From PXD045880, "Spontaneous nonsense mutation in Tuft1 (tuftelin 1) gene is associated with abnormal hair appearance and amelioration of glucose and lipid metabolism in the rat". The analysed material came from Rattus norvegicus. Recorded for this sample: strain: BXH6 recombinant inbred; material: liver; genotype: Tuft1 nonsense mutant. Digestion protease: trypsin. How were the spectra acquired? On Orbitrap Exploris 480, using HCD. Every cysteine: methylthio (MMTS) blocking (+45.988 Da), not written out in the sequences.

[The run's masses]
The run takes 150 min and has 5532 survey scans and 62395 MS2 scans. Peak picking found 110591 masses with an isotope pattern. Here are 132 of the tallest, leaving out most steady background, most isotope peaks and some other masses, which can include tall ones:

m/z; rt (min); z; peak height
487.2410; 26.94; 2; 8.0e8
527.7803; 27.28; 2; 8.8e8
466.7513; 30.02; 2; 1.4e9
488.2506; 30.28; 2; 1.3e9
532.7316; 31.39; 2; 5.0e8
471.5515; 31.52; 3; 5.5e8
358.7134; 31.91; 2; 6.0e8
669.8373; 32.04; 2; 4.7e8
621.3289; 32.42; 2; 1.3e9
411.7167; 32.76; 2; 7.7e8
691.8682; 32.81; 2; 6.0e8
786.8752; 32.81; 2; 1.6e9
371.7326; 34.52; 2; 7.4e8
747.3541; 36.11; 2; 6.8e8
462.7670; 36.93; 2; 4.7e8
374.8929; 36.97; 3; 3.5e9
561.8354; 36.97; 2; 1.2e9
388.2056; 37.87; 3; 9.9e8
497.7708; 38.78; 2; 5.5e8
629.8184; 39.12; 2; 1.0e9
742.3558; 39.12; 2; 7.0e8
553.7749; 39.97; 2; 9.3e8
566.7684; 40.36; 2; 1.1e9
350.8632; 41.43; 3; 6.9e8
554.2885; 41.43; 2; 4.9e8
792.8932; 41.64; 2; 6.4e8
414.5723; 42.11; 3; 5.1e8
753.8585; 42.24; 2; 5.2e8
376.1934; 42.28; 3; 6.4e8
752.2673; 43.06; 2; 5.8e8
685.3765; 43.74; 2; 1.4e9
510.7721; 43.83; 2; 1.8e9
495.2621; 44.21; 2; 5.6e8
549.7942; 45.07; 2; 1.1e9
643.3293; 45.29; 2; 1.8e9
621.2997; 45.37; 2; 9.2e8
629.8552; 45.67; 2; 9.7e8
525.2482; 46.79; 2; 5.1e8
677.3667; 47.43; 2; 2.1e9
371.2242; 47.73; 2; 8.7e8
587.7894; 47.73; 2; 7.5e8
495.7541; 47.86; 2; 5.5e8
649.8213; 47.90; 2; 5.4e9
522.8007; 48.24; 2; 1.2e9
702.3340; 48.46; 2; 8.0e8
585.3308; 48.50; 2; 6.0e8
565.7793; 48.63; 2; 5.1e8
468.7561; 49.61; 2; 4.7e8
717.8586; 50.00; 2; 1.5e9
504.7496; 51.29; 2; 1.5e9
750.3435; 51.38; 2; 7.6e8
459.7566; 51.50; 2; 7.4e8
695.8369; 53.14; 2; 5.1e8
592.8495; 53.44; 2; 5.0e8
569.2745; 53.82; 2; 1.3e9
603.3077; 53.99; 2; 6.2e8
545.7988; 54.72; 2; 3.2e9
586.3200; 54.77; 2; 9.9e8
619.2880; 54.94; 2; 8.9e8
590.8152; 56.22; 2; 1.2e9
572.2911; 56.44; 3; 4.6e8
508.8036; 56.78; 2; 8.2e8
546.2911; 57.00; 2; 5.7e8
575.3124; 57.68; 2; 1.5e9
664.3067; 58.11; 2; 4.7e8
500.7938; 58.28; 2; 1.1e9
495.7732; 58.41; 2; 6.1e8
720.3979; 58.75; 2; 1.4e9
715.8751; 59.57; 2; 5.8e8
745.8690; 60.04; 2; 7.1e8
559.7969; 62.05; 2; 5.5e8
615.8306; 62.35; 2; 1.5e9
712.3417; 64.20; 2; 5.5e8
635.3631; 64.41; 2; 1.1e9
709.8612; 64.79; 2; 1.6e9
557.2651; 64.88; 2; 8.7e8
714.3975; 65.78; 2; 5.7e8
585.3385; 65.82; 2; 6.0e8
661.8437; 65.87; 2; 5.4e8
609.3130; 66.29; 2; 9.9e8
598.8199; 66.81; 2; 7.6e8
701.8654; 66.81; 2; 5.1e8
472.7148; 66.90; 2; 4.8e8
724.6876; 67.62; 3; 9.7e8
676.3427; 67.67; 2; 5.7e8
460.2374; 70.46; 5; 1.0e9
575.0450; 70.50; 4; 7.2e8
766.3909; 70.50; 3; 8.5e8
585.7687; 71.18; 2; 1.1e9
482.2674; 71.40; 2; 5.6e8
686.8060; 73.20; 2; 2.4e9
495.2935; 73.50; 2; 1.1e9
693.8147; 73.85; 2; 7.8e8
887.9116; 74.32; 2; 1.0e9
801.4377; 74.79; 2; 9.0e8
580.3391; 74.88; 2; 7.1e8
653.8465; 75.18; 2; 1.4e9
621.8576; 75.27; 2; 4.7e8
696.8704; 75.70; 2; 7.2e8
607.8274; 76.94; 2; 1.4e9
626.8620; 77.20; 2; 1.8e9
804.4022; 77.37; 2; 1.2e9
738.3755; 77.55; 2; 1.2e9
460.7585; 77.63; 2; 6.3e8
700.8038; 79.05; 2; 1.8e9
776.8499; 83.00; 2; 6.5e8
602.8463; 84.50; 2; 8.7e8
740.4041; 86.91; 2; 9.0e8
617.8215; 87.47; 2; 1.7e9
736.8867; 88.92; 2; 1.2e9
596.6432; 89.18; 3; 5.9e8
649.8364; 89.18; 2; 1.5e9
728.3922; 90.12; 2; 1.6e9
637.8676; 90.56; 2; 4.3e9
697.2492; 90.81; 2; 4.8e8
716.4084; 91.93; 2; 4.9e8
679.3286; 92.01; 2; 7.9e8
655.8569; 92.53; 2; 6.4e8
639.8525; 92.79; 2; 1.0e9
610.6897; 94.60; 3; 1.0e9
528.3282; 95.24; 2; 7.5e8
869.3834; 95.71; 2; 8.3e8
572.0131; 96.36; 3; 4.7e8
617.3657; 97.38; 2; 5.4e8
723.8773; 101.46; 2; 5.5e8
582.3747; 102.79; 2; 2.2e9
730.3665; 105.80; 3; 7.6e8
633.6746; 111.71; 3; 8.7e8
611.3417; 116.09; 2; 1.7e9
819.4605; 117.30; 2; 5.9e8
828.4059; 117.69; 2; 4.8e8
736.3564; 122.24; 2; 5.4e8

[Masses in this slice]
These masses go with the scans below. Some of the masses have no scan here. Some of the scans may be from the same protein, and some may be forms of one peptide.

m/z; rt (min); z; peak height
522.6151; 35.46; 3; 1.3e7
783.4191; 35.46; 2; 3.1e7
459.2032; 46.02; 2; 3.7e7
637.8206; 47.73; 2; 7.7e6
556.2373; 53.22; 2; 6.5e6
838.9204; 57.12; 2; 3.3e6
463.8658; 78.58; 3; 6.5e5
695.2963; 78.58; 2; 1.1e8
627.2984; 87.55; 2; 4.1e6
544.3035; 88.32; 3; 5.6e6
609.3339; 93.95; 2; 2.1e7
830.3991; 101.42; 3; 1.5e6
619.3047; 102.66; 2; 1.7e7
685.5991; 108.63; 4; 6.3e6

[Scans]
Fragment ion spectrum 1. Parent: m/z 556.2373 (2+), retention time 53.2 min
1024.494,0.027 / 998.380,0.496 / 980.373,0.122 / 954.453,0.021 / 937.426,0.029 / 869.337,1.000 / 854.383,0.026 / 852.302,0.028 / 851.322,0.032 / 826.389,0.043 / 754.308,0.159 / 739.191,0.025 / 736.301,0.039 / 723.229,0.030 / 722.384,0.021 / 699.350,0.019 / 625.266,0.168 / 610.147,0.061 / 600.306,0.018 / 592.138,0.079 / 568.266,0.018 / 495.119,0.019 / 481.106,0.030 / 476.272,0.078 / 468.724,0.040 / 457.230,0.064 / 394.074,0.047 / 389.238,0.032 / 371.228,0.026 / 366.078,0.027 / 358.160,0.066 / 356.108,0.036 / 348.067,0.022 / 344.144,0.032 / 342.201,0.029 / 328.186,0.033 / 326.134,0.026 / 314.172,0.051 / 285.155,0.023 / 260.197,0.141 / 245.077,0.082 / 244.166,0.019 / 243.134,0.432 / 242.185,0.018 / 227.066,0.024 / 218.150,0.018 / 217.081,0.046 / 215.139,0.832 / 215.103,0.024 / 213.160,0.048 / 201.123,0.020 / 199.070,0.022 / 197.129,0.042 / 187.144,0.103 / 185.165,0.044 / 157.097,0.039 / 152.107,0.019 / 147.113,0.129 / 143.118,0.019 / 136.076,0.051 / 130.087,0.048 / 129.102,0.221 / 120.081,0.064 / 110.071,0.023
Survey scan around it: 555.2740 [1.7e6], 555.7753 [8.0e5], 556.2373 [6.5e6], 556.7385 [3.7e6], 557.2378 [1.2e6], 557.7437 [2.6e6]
Possible identities:
1. LEDECSELK [very strong, 99%]
Source protein: Myosin-7 (Myh7, P02564) (or a close relative)
Annotation: 869.337 [y7] | 215.139 [a2] | 998.380 [y8] | 243.134 [b2] | 129.102 [y1-18] | 625.266 [y5] | 754.308 [y6] | 260.197 [y2] | 147.113 [y1] | 980.373 [y8-18] | 245.077 [ED internal] | 476.272 [y4] | 358.160 [b3] | 130.087 [y1-17] | 394.074 [DEC internal] | 217.081 [SE internal] | 736.301 [y6-18] | 389.238 [y3] | 851.322 [y7-18] | 723.229 [b6] | 481.106 [DECS internal] | 852.302 [y7-17] | 366.078 [ECS internal] | 371.228 [y3-18] | 227.066 [ED-18 internal] | 348.067 [ECS-18 internal] | 199.070 [SE-18 internal] | 495.119 [ECSE internal] | 242.185 [y2-18]

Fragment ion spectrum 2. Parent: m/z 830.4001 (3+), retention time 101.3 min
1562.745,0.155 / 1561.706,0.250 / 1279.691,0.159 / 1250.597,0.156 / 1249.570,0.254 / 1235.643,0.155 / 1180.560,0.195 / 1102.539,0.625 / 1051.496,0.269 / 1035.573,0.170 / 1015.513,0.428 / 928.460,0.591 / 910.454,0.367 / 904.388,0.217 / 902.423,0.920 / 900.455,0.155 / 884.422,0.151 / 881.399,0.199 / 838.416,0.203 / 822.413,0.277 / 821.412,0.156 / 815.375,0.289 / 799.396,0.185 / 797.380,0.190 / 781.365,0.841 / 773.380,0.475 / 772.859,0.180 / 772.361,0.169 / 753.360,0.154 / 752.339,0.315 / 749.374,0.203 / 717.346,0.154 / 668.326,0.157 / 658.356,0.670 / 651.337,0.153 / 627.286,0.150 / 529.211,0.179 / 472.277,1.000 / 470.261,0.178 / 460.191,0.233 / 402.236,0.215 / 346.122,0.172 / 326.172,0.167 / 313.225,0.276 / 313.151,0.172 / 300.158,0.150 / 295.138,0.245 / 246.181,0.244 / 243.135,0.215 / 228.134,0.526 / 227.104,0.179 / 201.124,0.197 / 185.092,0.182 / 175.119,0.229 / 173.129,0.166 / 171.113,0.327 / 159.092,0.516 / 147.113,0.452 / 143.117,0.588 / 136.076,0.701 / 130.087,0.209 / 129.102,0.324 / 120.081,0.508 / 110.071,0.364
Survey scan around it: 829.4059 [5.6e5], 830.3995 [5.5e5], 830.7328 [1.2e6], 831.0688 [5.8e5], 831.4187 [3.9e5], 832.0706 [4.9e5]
Possible identities:
1. GLGLESEELPSQM[Oxidation]SIEDWPEVK [very strong, 99%]
Source protein: a variant or close relative of Alpha-methylacyl-CoA racemase (Amacr, P70473)
Annotation: 472.277 [y4] | 902.423 [y7] | 781.365 [y13(2+)] | 658.356 [y5] | 1102.539 [y9] | 928.460 [b9] | 143.117 [a2] | 228.134 [b3] | 159.092 [imm. W] | 773.380 [y6] | 147.113 [y1] | 1015.513 [y8] | 910.454 [b9-18] | 171.113 [b2] | 129.102 [y1-18] | 815.375 [b8] | 1249.570 [y10] | 1561.706 [y13] | 295.138 [PSQ-18 internal] | 246.181 [y2] | 243.135 [LE internal] | 130.087 [y1-17] | 201.124 [SI internal] | 185.092 [PS internal] | 772.859 [y13-18(2+) 13C] | 227.104 [PE internal] | 470.261 [b5] | 346.122 [ESE internal] | 313.151 [PSQ internal] | 772.361 [y13-18(2+)] | 326.172 [PEV internal] | 173.129 [SI-28 internal] | 668.326 [b7-18] | 884.422 [y7-18]

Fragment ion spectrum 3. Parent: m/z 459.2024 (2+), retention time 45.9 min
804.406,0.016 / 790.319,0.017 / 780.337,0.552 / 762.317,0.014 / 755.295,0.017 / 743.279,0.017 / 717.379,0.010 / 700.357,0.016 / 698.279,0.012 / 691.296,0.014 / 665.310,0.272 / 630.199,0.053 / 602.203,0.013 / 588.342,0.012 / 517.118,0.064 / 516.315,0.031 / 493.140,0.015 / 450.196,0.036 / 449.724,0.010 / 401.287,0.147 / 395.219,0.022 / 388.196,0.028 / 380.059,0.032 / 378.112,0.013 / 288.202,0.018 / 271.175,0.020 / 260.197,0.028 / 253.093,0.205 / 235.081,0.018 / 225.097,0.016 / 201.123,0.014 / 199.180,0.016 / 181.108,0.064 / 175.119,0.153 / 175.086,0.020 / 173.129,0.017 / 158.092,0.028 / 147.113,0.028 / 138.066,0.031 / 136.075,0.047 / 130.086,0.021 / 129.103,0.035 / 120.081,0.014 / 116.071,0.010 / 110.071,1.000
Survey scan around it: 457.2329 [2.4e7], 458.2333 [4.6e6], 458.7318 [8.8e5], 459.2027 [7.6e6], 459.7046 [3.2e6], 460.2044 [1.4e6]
Possible identities:
1. HDCDLLR [very strong, 99%]
Source protein: Myosin-7 (Myh7, P02564) (or a close relative)
Annotation: 110.071 [imm. H] | 780.337 [y6] | 665.310 [y5] | 253.093 [b2] | 175.119 [y1] | 401.287 [y3] | 517.118 [b4] | 630.199 [b5] | 450.196 [parent-18(2+)] | 380.059 [DCD internal] | 516.315 [y4] | 158.092 [y1-17] | 271.175 [y2-17] | 288.202 [y2] | 235.081 [b2-18] | 743.279 [b6] | 225.097 [a2] | 493.140 [DCDL internal] | 602.203 [a5] | 378.112 [CDL internal]

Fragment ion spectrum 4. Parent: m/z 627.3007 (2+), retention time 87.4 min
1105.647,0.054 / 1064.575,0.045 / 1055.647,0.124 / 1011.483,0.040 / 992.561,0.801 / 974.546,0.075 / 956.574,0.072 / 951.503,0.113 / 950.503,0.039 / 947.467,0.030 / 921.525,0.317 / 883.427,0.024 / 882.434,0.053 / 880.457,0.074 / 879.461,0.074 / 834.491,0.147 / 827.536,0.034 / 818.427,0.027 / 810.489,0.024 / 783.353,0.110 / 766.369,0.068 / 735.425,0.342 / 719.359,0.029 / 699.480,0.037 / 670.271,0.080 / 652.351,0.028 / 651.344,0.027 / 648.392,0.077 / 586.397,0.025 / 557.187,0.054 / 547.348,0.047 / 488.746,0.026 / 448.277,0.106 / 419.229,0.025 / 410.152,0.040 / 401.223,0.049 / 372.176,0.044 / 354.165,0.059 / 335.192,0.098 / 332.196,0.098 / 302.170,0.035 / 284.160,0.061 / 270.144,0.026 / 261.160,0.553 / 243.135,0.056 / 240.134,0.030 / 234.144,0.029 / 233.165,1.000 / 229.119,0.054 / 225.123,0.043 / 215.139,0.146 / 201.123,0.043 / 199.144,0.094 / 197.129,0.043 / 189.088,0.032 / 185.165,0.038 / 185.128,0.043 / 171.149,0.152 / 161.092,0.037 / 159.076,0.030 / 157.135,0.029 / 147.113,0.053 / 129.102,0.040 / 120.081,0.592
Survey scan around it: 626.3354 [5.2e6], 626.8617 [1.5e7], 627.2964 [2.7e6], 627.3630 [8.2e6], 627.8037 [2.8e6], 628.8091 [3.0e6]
Possible identities:
1. ELEVLLM[Oxidation]CNK [very strong, 99%]
Source protein: Large ribosomal subunit protein eL32 (Rpl32, P62912)
Annotation: 261.160 [y2] | 215.139 [a2] | 783.353 [y6] | 670.271 [y5] | 354.165 [b3-18] | 243.135 [b2] | 557.187 [y4] | 882.434 [y7] | 147.113 [y1] | 372.176 [b3] | 225.123 [b2-18] | 129.102 [y1-18] | 410.152 [y3] | 1011.483 [y8] | 947.467 [y8-64] | 719.359 [y6-64] | 818.427 [y7-64]
Further peaks fit a co-eluting peptide: FLASVSTVLTSK (2+, m/z 626.86): 234.144 [y2] | 332.196 [b3] | 335.192 [y3] | 419.229 [b4] | 448.277 [y4] | 547.348 [y5] | 648.392 [y6] | 735.425 [y7] | 834.491 [y8] | 921.525 [y9] | 992.561 [y10] | 1105.647 [y11]

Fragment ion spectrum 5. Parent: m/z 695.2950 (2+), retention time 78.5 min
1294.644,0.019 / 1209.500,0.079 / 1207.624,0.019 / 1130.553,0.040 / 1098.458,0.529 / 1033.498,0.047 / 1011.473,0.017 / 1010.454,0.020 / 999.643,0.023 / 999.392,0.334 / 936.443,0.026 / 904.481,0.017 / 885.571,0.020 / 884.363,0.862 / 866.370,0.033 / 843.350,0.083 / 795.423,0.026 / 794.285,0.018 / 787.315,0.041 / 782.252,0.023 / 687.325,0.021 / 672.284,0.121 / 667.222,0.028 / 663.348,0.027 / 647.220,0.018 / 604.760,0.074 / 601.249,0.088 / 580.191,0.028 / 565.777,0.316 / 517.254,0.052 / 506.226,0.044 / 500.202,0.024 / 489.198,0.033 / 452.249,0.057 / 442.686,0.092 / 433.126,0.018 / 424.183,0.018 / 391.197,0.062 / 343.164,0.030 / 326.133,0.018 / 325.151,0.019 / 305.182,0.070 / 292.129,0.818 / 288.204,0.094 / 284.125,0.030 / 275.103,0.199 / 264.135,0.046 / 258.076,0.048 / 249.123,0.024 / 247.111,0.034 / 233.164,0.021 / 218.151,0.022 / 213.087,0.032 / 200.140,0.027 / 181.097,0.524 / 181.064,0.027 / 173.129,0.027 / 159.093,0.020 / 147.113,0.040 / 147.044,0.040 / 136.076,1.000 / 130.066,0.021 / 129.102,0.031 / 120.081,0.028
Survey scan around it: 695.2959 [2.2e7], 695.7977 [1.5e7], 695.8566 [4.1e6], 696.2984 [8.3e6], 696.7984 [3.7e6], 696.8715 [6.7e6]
Possible identities:
1. YQVDPDACFSAK [very strong, 99%]
Source protein: Non-selective voltage-gated ion channel VDAC1 (Vdac1, Q9Z2L0)
Annotation: 136.076 [imm. Y] | 884.363 [y8] | 292.129 [b2] | 1098.458 [y10] | 999.392 [y9] | 275.103 [b2-17] | 672.284 [y6] | 442.686 [y8(2+)] | 601.249 [y5] | 1209.500 [y11-17] | 604.760 [y11-18(2+)] | 305.182 [y3] | 391.197 [b3] | 452.249 [y4] | 264.135 [a2] | 506.226 [b4] | 787.315 [y7] | 147.113 [y1] | 489.198 [b4-17] | 213.087 [DP internal] | 129.102 [y1-18] | 284.125 [PDA internal] | 343.164 [QVD internal] | 580.191 [PDACF internal] | 120.081 [imm. F] | 667.222 [PDACFS internal] | 200.140 [y2-18] | 500.202 [y9(2+)] | 218.151 [y2]

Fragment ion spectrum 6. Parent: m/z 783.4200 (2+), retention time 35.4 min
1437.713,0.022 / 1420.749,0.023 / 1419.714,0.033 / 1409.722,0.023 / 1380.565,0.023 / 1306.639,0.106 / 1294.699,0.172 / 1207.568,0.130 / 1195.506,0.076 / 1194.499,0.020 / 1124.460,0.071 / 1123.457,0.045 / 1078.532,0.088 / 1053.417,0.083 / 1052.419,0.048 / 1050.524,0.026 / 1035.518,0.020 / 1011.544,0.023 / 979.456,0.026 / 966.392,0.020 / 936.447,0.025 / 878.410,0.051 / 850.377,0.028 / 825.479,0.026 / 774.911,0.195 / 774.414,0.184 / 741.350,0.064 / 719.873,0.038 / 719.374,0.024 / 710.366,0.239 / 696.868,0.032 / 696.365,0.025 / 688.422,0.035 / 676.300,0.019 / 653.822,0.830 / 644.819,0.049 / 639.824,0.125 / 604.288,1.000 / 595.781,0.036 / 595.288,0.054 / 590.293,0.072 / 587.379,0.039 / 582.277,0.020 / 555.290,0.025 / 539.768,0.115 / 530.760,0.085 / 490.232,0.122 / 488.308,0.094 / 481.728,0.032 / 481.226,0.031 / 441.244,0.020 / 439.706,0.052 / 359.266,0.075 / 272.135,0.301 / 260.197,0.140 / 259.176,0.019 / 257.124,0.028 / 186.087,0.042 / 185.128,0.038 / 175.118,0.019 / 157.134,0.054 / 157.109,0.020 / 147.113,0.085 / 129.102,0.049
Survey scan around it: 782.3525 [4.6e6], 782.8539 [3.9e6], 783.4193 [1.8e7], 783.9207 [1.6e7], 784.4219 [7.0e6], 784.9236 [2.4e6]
Possible identities:
1. RDPSVGEHTVEVLK [very strong, 99%]
Source protein: Alpha-methylacyl-CoA racemase (Amacr, P70473)
Annotation: 604.288 [b11(2+)] | 653.822 [b12(2+)] | 272.135 [b2] | 710.366 [b13(2+)] | 774.911 [parent-17(2+)] | 774.414 [parent-18(2+)] | 1294.699 [y12] | 260.197 [y2] | 1207.568 [b11] | 490.232 [b9(2+)] | 539.768 [b10(2+)] | 1306.639 [b12] | 488.308 [y4] | 1078.532 [b10] | 530.760 [b10-18(2+)] | 147.113 [y1] | 359.266 [y3] | 741.350 [b7] | 595.288 [b6-17] | 439.706 [b8(2+)] | 878.410 [b8] | 129.102 [y1-18] | 644.819 [b12-18(2+)] | 587.379 [y5] | 595.781 [b11-17(2+)] | 688.422 [y6] | 1419.714 [b13] | 481.728 [b9-18(2+) 13C] | 696.868 [y13-18(2+) 13C] | 481.226 [b9-18(2+)] | 979.456 [b9] | 825.479 [y7] | 696.365 [y13-18(2+)] | 555.290 [b5] | 1011.544 [y9] | 1409.722 [y13]
Further peaks fit a co-eluting peptide: ALGQAASDSSGPEDMK (2+, m/z 782.35): 185.128 [b2] | 441.244 [b5] | 676.300 [y6] | 1052.419 [y10] | 1123.457 [y11] | 1194.499 [y12]

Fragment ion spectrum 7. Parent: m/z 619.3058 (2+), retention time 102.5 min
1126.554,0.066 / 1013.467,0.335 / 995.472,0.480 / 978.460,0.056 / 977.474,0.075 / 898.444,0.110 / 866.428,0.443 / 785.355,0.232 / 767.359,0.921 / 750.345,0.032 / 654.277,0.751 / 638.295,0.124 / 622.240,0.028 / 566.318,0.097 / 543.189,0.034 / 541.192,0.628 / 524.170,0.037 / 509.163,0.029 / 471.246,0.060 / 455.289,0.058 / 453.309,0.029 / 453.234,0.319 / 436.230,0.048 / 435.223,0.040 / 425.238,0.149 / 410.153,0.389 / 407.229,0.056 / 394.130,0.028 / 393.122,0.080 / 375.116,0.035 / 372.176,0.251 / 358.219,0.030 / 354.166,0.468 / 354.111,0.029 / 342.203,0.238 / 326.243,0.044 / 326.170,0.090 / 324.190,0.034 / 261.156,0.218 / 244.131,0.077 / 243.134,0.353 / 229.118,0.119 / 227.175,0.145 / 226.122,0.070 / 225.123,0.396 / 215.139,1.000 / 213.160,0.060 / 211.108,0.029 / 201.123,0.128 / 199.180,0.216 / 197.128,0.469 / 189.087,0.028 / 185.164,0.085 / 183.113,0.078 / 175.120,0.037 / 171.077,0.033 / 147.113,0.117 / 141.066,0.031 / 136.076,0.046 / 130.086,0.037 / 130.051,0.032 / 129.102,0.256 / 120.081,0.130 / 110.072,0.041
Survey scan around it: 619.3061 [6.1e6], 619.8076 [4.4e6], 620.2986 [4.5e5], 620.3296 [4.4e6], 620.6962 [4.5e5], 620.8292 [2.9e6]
Against scan 4, the neutral mass is about 15.99 Da lighter. The peaks in common include that scan's b2, b3, y1, y2 and y3. Shifted by that mass: scan 4's y4 to 541.192, y5 to 654.277, y6 to 767.359, y7 to 866.428, y8 to 995.472.
Possible identities:
1. ELEVLLMCNK [very strong, 99%]
Source protein: Large ribosomal subunit protein eL32 (Rpl32, P62912)
Annotation: 215.139 [a2] | 767.359 [y6] | 654.277 [y5] | 541.192 [y4] | 995.472 [y8] | 354.166 [b3-18] | 866.428 [y7] | 225.123 [b2-18] | 410.153 [y3] | 243.134 [b2] | 453.234 [b4-18] | 129.102 [y1-18] | 372.176 [b3] | 342.203 [LEV internal] | 261.156 [y2] | 199.180 [LL-28 internal] | 227.175 [LL internal] | 201.123 [EV-28 internal] | 229.118 [EV internal] | 147.113 [y1] | 566.318 [b5-18] | 185.164 [VL-28 internal] | 393.122 [y3-17] | 244.131 [y2-17] | 213.160 [VL internal] | 471.246 [b4] | 455.289 [LEVL internal] | 326.243 [VLL internal] | 130.086 [y1-17] | 524.170 [y4-17] | 324.190 [LEV-18 internal] | 211.108 [EV-18 internal] | 394.130 [LMC internal]

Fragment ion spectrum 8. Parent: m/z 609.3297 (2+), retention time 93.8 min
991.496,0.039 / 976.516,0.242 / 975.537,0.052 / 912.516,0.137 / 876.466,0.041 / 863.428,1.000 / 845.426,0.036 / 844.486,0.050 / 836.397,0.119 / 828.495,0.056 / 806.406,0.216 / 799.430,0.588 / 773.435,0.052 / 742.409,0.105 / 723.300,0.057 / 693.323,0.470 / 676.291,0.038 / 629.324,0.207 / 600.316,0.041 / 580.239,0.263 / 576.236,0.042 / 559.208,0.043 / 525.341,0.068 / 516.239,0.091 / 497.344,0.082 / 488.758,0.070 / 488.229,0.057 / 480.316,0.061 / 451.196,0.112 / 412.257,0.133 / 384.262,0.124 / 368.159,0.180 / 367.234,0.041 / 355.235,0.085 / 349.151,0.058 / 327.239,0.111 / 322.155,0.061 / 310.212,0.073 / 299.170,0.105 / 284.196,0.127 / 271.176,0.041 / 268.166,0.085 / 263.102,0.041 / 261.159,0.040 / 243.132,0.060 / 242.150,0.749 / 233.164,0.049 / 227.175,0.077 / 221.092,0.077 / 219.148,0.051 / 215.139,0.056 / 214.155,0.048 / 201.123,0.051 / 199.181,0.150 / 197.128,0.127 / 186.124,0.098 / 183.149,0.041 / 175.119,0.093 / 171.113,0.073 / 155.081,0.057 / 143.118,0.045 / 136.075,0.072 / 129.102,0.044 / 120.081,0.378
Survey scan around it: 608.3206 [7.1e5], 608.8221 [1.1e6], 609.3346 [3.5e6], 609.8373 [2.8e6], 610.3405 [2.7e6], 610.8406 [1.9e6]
Possible identities:
1. AGLLGLLEEM[Oxidation]R [very strong, 99%]
Source protein: Myosin-7 (Myh7, P02564) (or a close relative)
Annotation: 863.428 [y7] | 242.150 [b3] | 799.430 [y7-64] | 693.323 [y5] | 580.239 [y4] | 976.516 [y8] | 806.406 [y6] | 629.324 [y5-64] | 199.181 [LL-28 internal] | 912.516 [y8-64] | 412.257 [b5] | 284.196 [GLL internal] | 384.262 [a5] | 451.196 [y3] | 327.239 [a4] | 742.409 [y6-64] | 175.119 [y1] | 516.239 [y4-64] | 355.235 [b4] | 497.344 [a6] | 227.175 [LL internal] | 171.113 [GL internal] | 488.758 [y8(2+)] | 525.341 [b6] | 322.155 [y2] | 243.132 [LE internal] | 215.139 [LE-28 internal] | 214.155 [a3] | 143.118 [GL-28 internal] | 676.291 [y5-17] | 845.426 [y7-18]

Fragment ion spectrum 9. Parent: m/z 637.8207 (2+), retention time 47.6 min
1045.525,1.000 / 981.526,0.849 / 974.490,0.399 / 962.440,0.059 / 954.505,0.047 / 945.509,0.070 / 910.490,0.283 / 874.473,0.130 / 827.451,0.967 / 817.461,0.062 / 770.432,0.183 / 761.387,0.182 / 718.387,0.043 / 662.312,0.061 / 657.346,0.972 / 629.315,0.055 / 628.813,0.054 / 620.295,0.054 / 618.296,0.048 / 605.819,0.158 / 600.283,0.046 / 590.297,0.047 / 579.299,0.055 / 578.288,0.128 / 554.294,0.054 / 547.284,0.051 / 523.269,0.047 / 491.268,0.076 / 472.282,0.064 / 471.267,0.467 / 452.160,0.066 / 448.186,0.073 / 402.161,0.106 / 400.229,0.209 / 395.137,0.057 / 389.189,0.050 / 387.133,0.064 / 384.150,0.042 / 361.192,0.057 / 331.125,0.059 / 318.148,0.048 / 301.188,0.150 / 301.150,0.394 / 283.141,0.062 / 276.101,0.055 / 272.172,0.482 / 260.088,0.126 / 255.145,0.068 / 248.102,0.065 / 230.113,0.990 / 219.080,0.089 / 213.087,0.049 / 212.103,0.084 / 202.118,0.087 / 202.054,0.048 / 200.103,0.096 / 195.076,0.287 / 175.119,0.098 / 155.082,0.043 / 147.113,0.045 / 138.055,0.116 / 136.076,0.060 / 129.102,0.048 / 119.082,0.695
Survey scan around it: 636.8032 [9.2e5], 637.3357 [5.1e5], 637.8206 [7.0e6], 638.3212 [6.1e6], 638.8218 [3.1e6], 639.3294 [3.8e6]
Possible identities:
1. TQAM[Oxidation]GLWAQPR [very strong, 99%]
Source protein: Alpha-methylacyl-CoA racemase (Amacr, P70473)
Annotation: 1045.525 [y9] | 230.113 [b2] | 657.346 [y5] | 827.451 [y7] | 981.526 [y9-64] | 272.172 [y2] | 471.267 [y4] | 974.490 [y8] | 301.150 [b3] | 910.490 [y8-64] | 400.229 [y3] | 770.432 [y6] | 605.819 [parent-64(2+)] | 175.119 [y1] | 200.103 [QA internal] | 219.080 [AM[Oxidation] internal] | 202.118 [a2] | 212.103 [b2-18] | 491.268 [y9-64(2+)] | 448.186 [b4] | 255.145 [y2-17] | 283.141 [b3-18] | 276.101 [AM[Oxidation]G internal] | 629.315 [parent-18(2+) 13C] | 554.294 [b6-64] | 628.813 [parent-18(2+)] | 213.087 [b2-17] | 318.148 [M[Oxidation]GL internal] | 618.296 [b6] | 590.297 [a6] | 523.269 [y9(2+)] | 600.283 [b6-18]

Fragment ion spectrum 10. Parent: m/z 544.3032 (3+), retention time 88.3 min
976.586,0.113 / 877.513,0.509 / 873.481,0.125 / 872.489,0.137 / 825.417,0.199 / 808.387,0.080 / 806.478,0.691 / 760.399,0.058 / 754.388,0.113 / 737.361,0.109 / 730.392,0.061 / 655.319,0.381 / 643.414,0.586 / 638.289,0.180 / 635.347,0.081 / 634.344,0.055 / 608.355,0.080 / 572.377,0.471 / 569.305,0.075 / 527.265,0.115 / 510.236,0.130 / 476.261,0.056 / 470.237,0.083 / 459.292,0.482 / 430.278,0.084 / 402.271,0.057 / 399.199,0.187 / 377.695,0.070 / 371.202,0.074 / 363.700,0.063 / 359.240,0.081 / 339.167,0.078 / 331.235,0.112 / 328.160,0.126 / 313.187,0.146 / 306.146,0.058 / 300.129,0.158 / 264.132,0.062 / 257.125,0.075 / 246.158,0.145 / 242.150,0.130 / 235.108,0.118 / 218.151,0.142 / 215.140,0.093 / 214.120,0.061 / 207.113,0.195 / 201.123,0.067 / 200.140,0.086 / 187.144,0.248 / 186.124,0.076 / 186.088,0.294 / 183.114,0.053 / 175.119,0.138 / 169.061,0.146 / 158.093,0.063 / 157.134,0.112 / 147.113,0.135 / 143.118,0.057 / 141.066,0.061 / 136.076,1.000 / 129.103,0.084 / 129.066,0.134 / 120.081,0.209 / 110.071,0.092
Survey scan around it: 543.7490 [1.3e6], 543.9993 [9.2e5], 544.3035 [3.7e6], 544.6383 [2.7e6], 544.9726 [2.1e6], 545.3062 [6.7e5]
Possible identities:
1. GQNVQQVAYAIGALAK [very strong, 99%]
Source protein: Myosin-7 (Myh7, P02564)
Annotation: 136.076 [imm. Y] | 806.478 [y8] | 643.414 [y7] | 877.513 [y9] | 459.292 [y5] | 572.377 [y6] | 655.319 [b6] | 186.088 [b2] | 825.417 [b8] | 207.113 [AY-28 internal] | 399.199 [b4] | 638.289 [b6-17] | 300.129 [b3] | 313.187 [AIGA internal] | 169.061 [b2-17] | 218.151 [y2] | 147.113 [y1] | 129.066 [GA internal] | 242.150 [AIG internal] | 510.236 [b5-17] | 235.108 [AY internal] | 754.388 [b7] | 976.586 [y10] | 331.235 [y3] | 737.361 [b7-17] | 200.140 [y2-18] | 129.103 [y1-18] | 470.237 [QNVQ internal] | 808.387 [b8-17] | 186.124 [NV-28 internal] | 257.125 [QQ internal] | 371.202 [a4] | 201.123 [y2-17] | 158.093 [a2] | 214.120 [NV internal] | 306.146 [AYA internal] | 402.271 [y4]

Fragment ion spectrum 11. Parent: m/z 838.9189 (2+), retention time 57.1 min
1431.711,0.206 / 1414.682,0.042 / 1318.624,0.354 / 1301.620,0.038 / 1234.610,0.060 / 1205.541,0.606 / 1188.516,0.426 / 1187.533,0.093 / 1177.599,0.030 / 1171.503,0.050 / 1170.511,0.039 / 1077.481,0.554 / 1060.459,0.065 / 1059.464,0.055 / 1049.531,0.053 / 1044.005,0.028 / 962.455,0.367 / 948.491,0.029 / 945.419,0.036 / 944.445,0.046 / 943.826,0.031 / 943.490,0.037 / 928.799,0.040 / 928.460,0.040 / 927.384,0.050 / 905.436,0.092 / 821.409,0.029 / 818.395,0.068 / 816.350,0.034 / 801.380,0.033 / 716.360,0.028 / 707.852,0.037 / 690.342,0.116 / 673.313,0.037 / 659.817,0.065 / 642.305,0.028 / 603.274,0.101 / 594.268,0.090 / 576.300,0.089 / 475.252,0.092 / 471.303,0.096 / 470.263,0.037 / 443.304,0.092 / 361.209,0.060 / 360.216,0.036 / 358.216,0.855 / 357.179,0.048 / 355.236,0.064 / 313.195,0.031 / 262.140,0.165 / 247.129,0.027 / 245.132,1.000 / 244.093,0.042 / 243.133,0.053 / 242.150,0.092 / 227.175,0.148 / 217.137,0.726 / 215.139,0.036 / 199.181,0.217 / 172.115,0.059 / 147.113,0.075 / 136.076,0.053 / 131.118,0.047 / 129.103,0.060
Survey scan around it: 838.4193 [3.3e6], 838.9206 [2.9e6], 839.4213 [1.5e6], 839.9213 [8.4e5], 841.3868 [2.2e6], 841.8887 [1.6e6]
Possible identities:
1. MILIQDGSQNTNVDK with an M+1 precursor [strong, 90%]
Annotation: 245.132 [b2] | 358.216 [b3] | 217.137 [a2] | 1205.541 [y11] | 1077.481 [y10] | 1188.516 [y11-17] | 962.455 [y9] | 1318.624 [y12] | 199.181 [IL-28 internal] | 1431.711 [y13] | 262.140 [y2] | 227.175 [IL internal] | 690.342 [y6] | 603.274 [y11(2+)] | 471.303 [b4] | 1187.533 [y11-18] | 443.304 [a4] | 242.150 [IQ internal] | 905.436 [y8] | 475.252 [y4] | 594.268 [y11-18(2+)] | 576.300 [y5] | 147.113 [y1] | 818.395 [y7] | 659.817 [y12(2+)] | 1060.459 [y10-17] | 355.236 [LIQ internal] | 129.103 [y1-18] | 361.209 [y3] | 1059.464 [y10-18] | 357.179 [IQD internal] | 944.445 [y9-18] | 244.093 [QD internal] | 707.852 [y13-17(2+)] | 673.313 [y6-17] | 470.263 [LIQD internal] | 945.419 [y9-17] | 801.380 [y7-17] | 716.360 [y13(2+)]

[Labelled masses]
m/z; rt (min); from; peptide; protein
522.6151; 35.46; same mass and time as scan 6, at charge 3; RDPSVGEHTVEVLK; Amacr
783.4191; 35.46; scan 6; RDPSVGEHTVEVLK; Amacr
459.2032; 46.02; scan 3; HDCDLLR; Myh7 (or a close relative)
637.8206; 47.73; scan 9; TQAM[Oxidation]GLWAQPR; Amacr
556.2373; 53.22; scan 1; LEDECSELK; Myh7 (or a close relative)
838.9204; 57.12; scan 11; MILIQDGSQNTNVDK with an M+1 precursor; -
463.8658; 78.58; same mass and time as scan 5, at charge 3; YQVDPDACFSAK; Vdac1
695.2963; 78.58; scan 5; YQVDPDACFSAK; Vdac1
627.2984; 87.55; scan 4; ELEVLLM[Oxidation]CNK; Rpl32
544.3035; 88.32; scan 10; GQNVQQVAYAIGALAK; Myh7
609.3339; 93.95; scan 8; AGLLGLLEEM[Oxidation]R; Myh7 (or a close relative)
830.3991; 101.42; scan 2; GLGLESEELPSQM[Oxidation]SIEDWPEVK; a variant or close relative of Amacr
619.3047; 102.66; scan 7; ELEVLLMCNK; Rpl32
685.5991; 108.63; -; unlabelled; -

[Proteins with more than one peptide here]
- Scans 1, 3, 8 and 10: 4 peptides of Myosin-7 (Myh7, P02564). These scans cover residues 414-429, 767-777, 943-951 and 1338-1344 of its 1935 residues. 3 of the peptides could also come from a close relative.
- Scans 2, 6 and 9: 3 peptides of Alpha-methylacyl-CoA racemase (Amacr, P70473) or of its close relatives.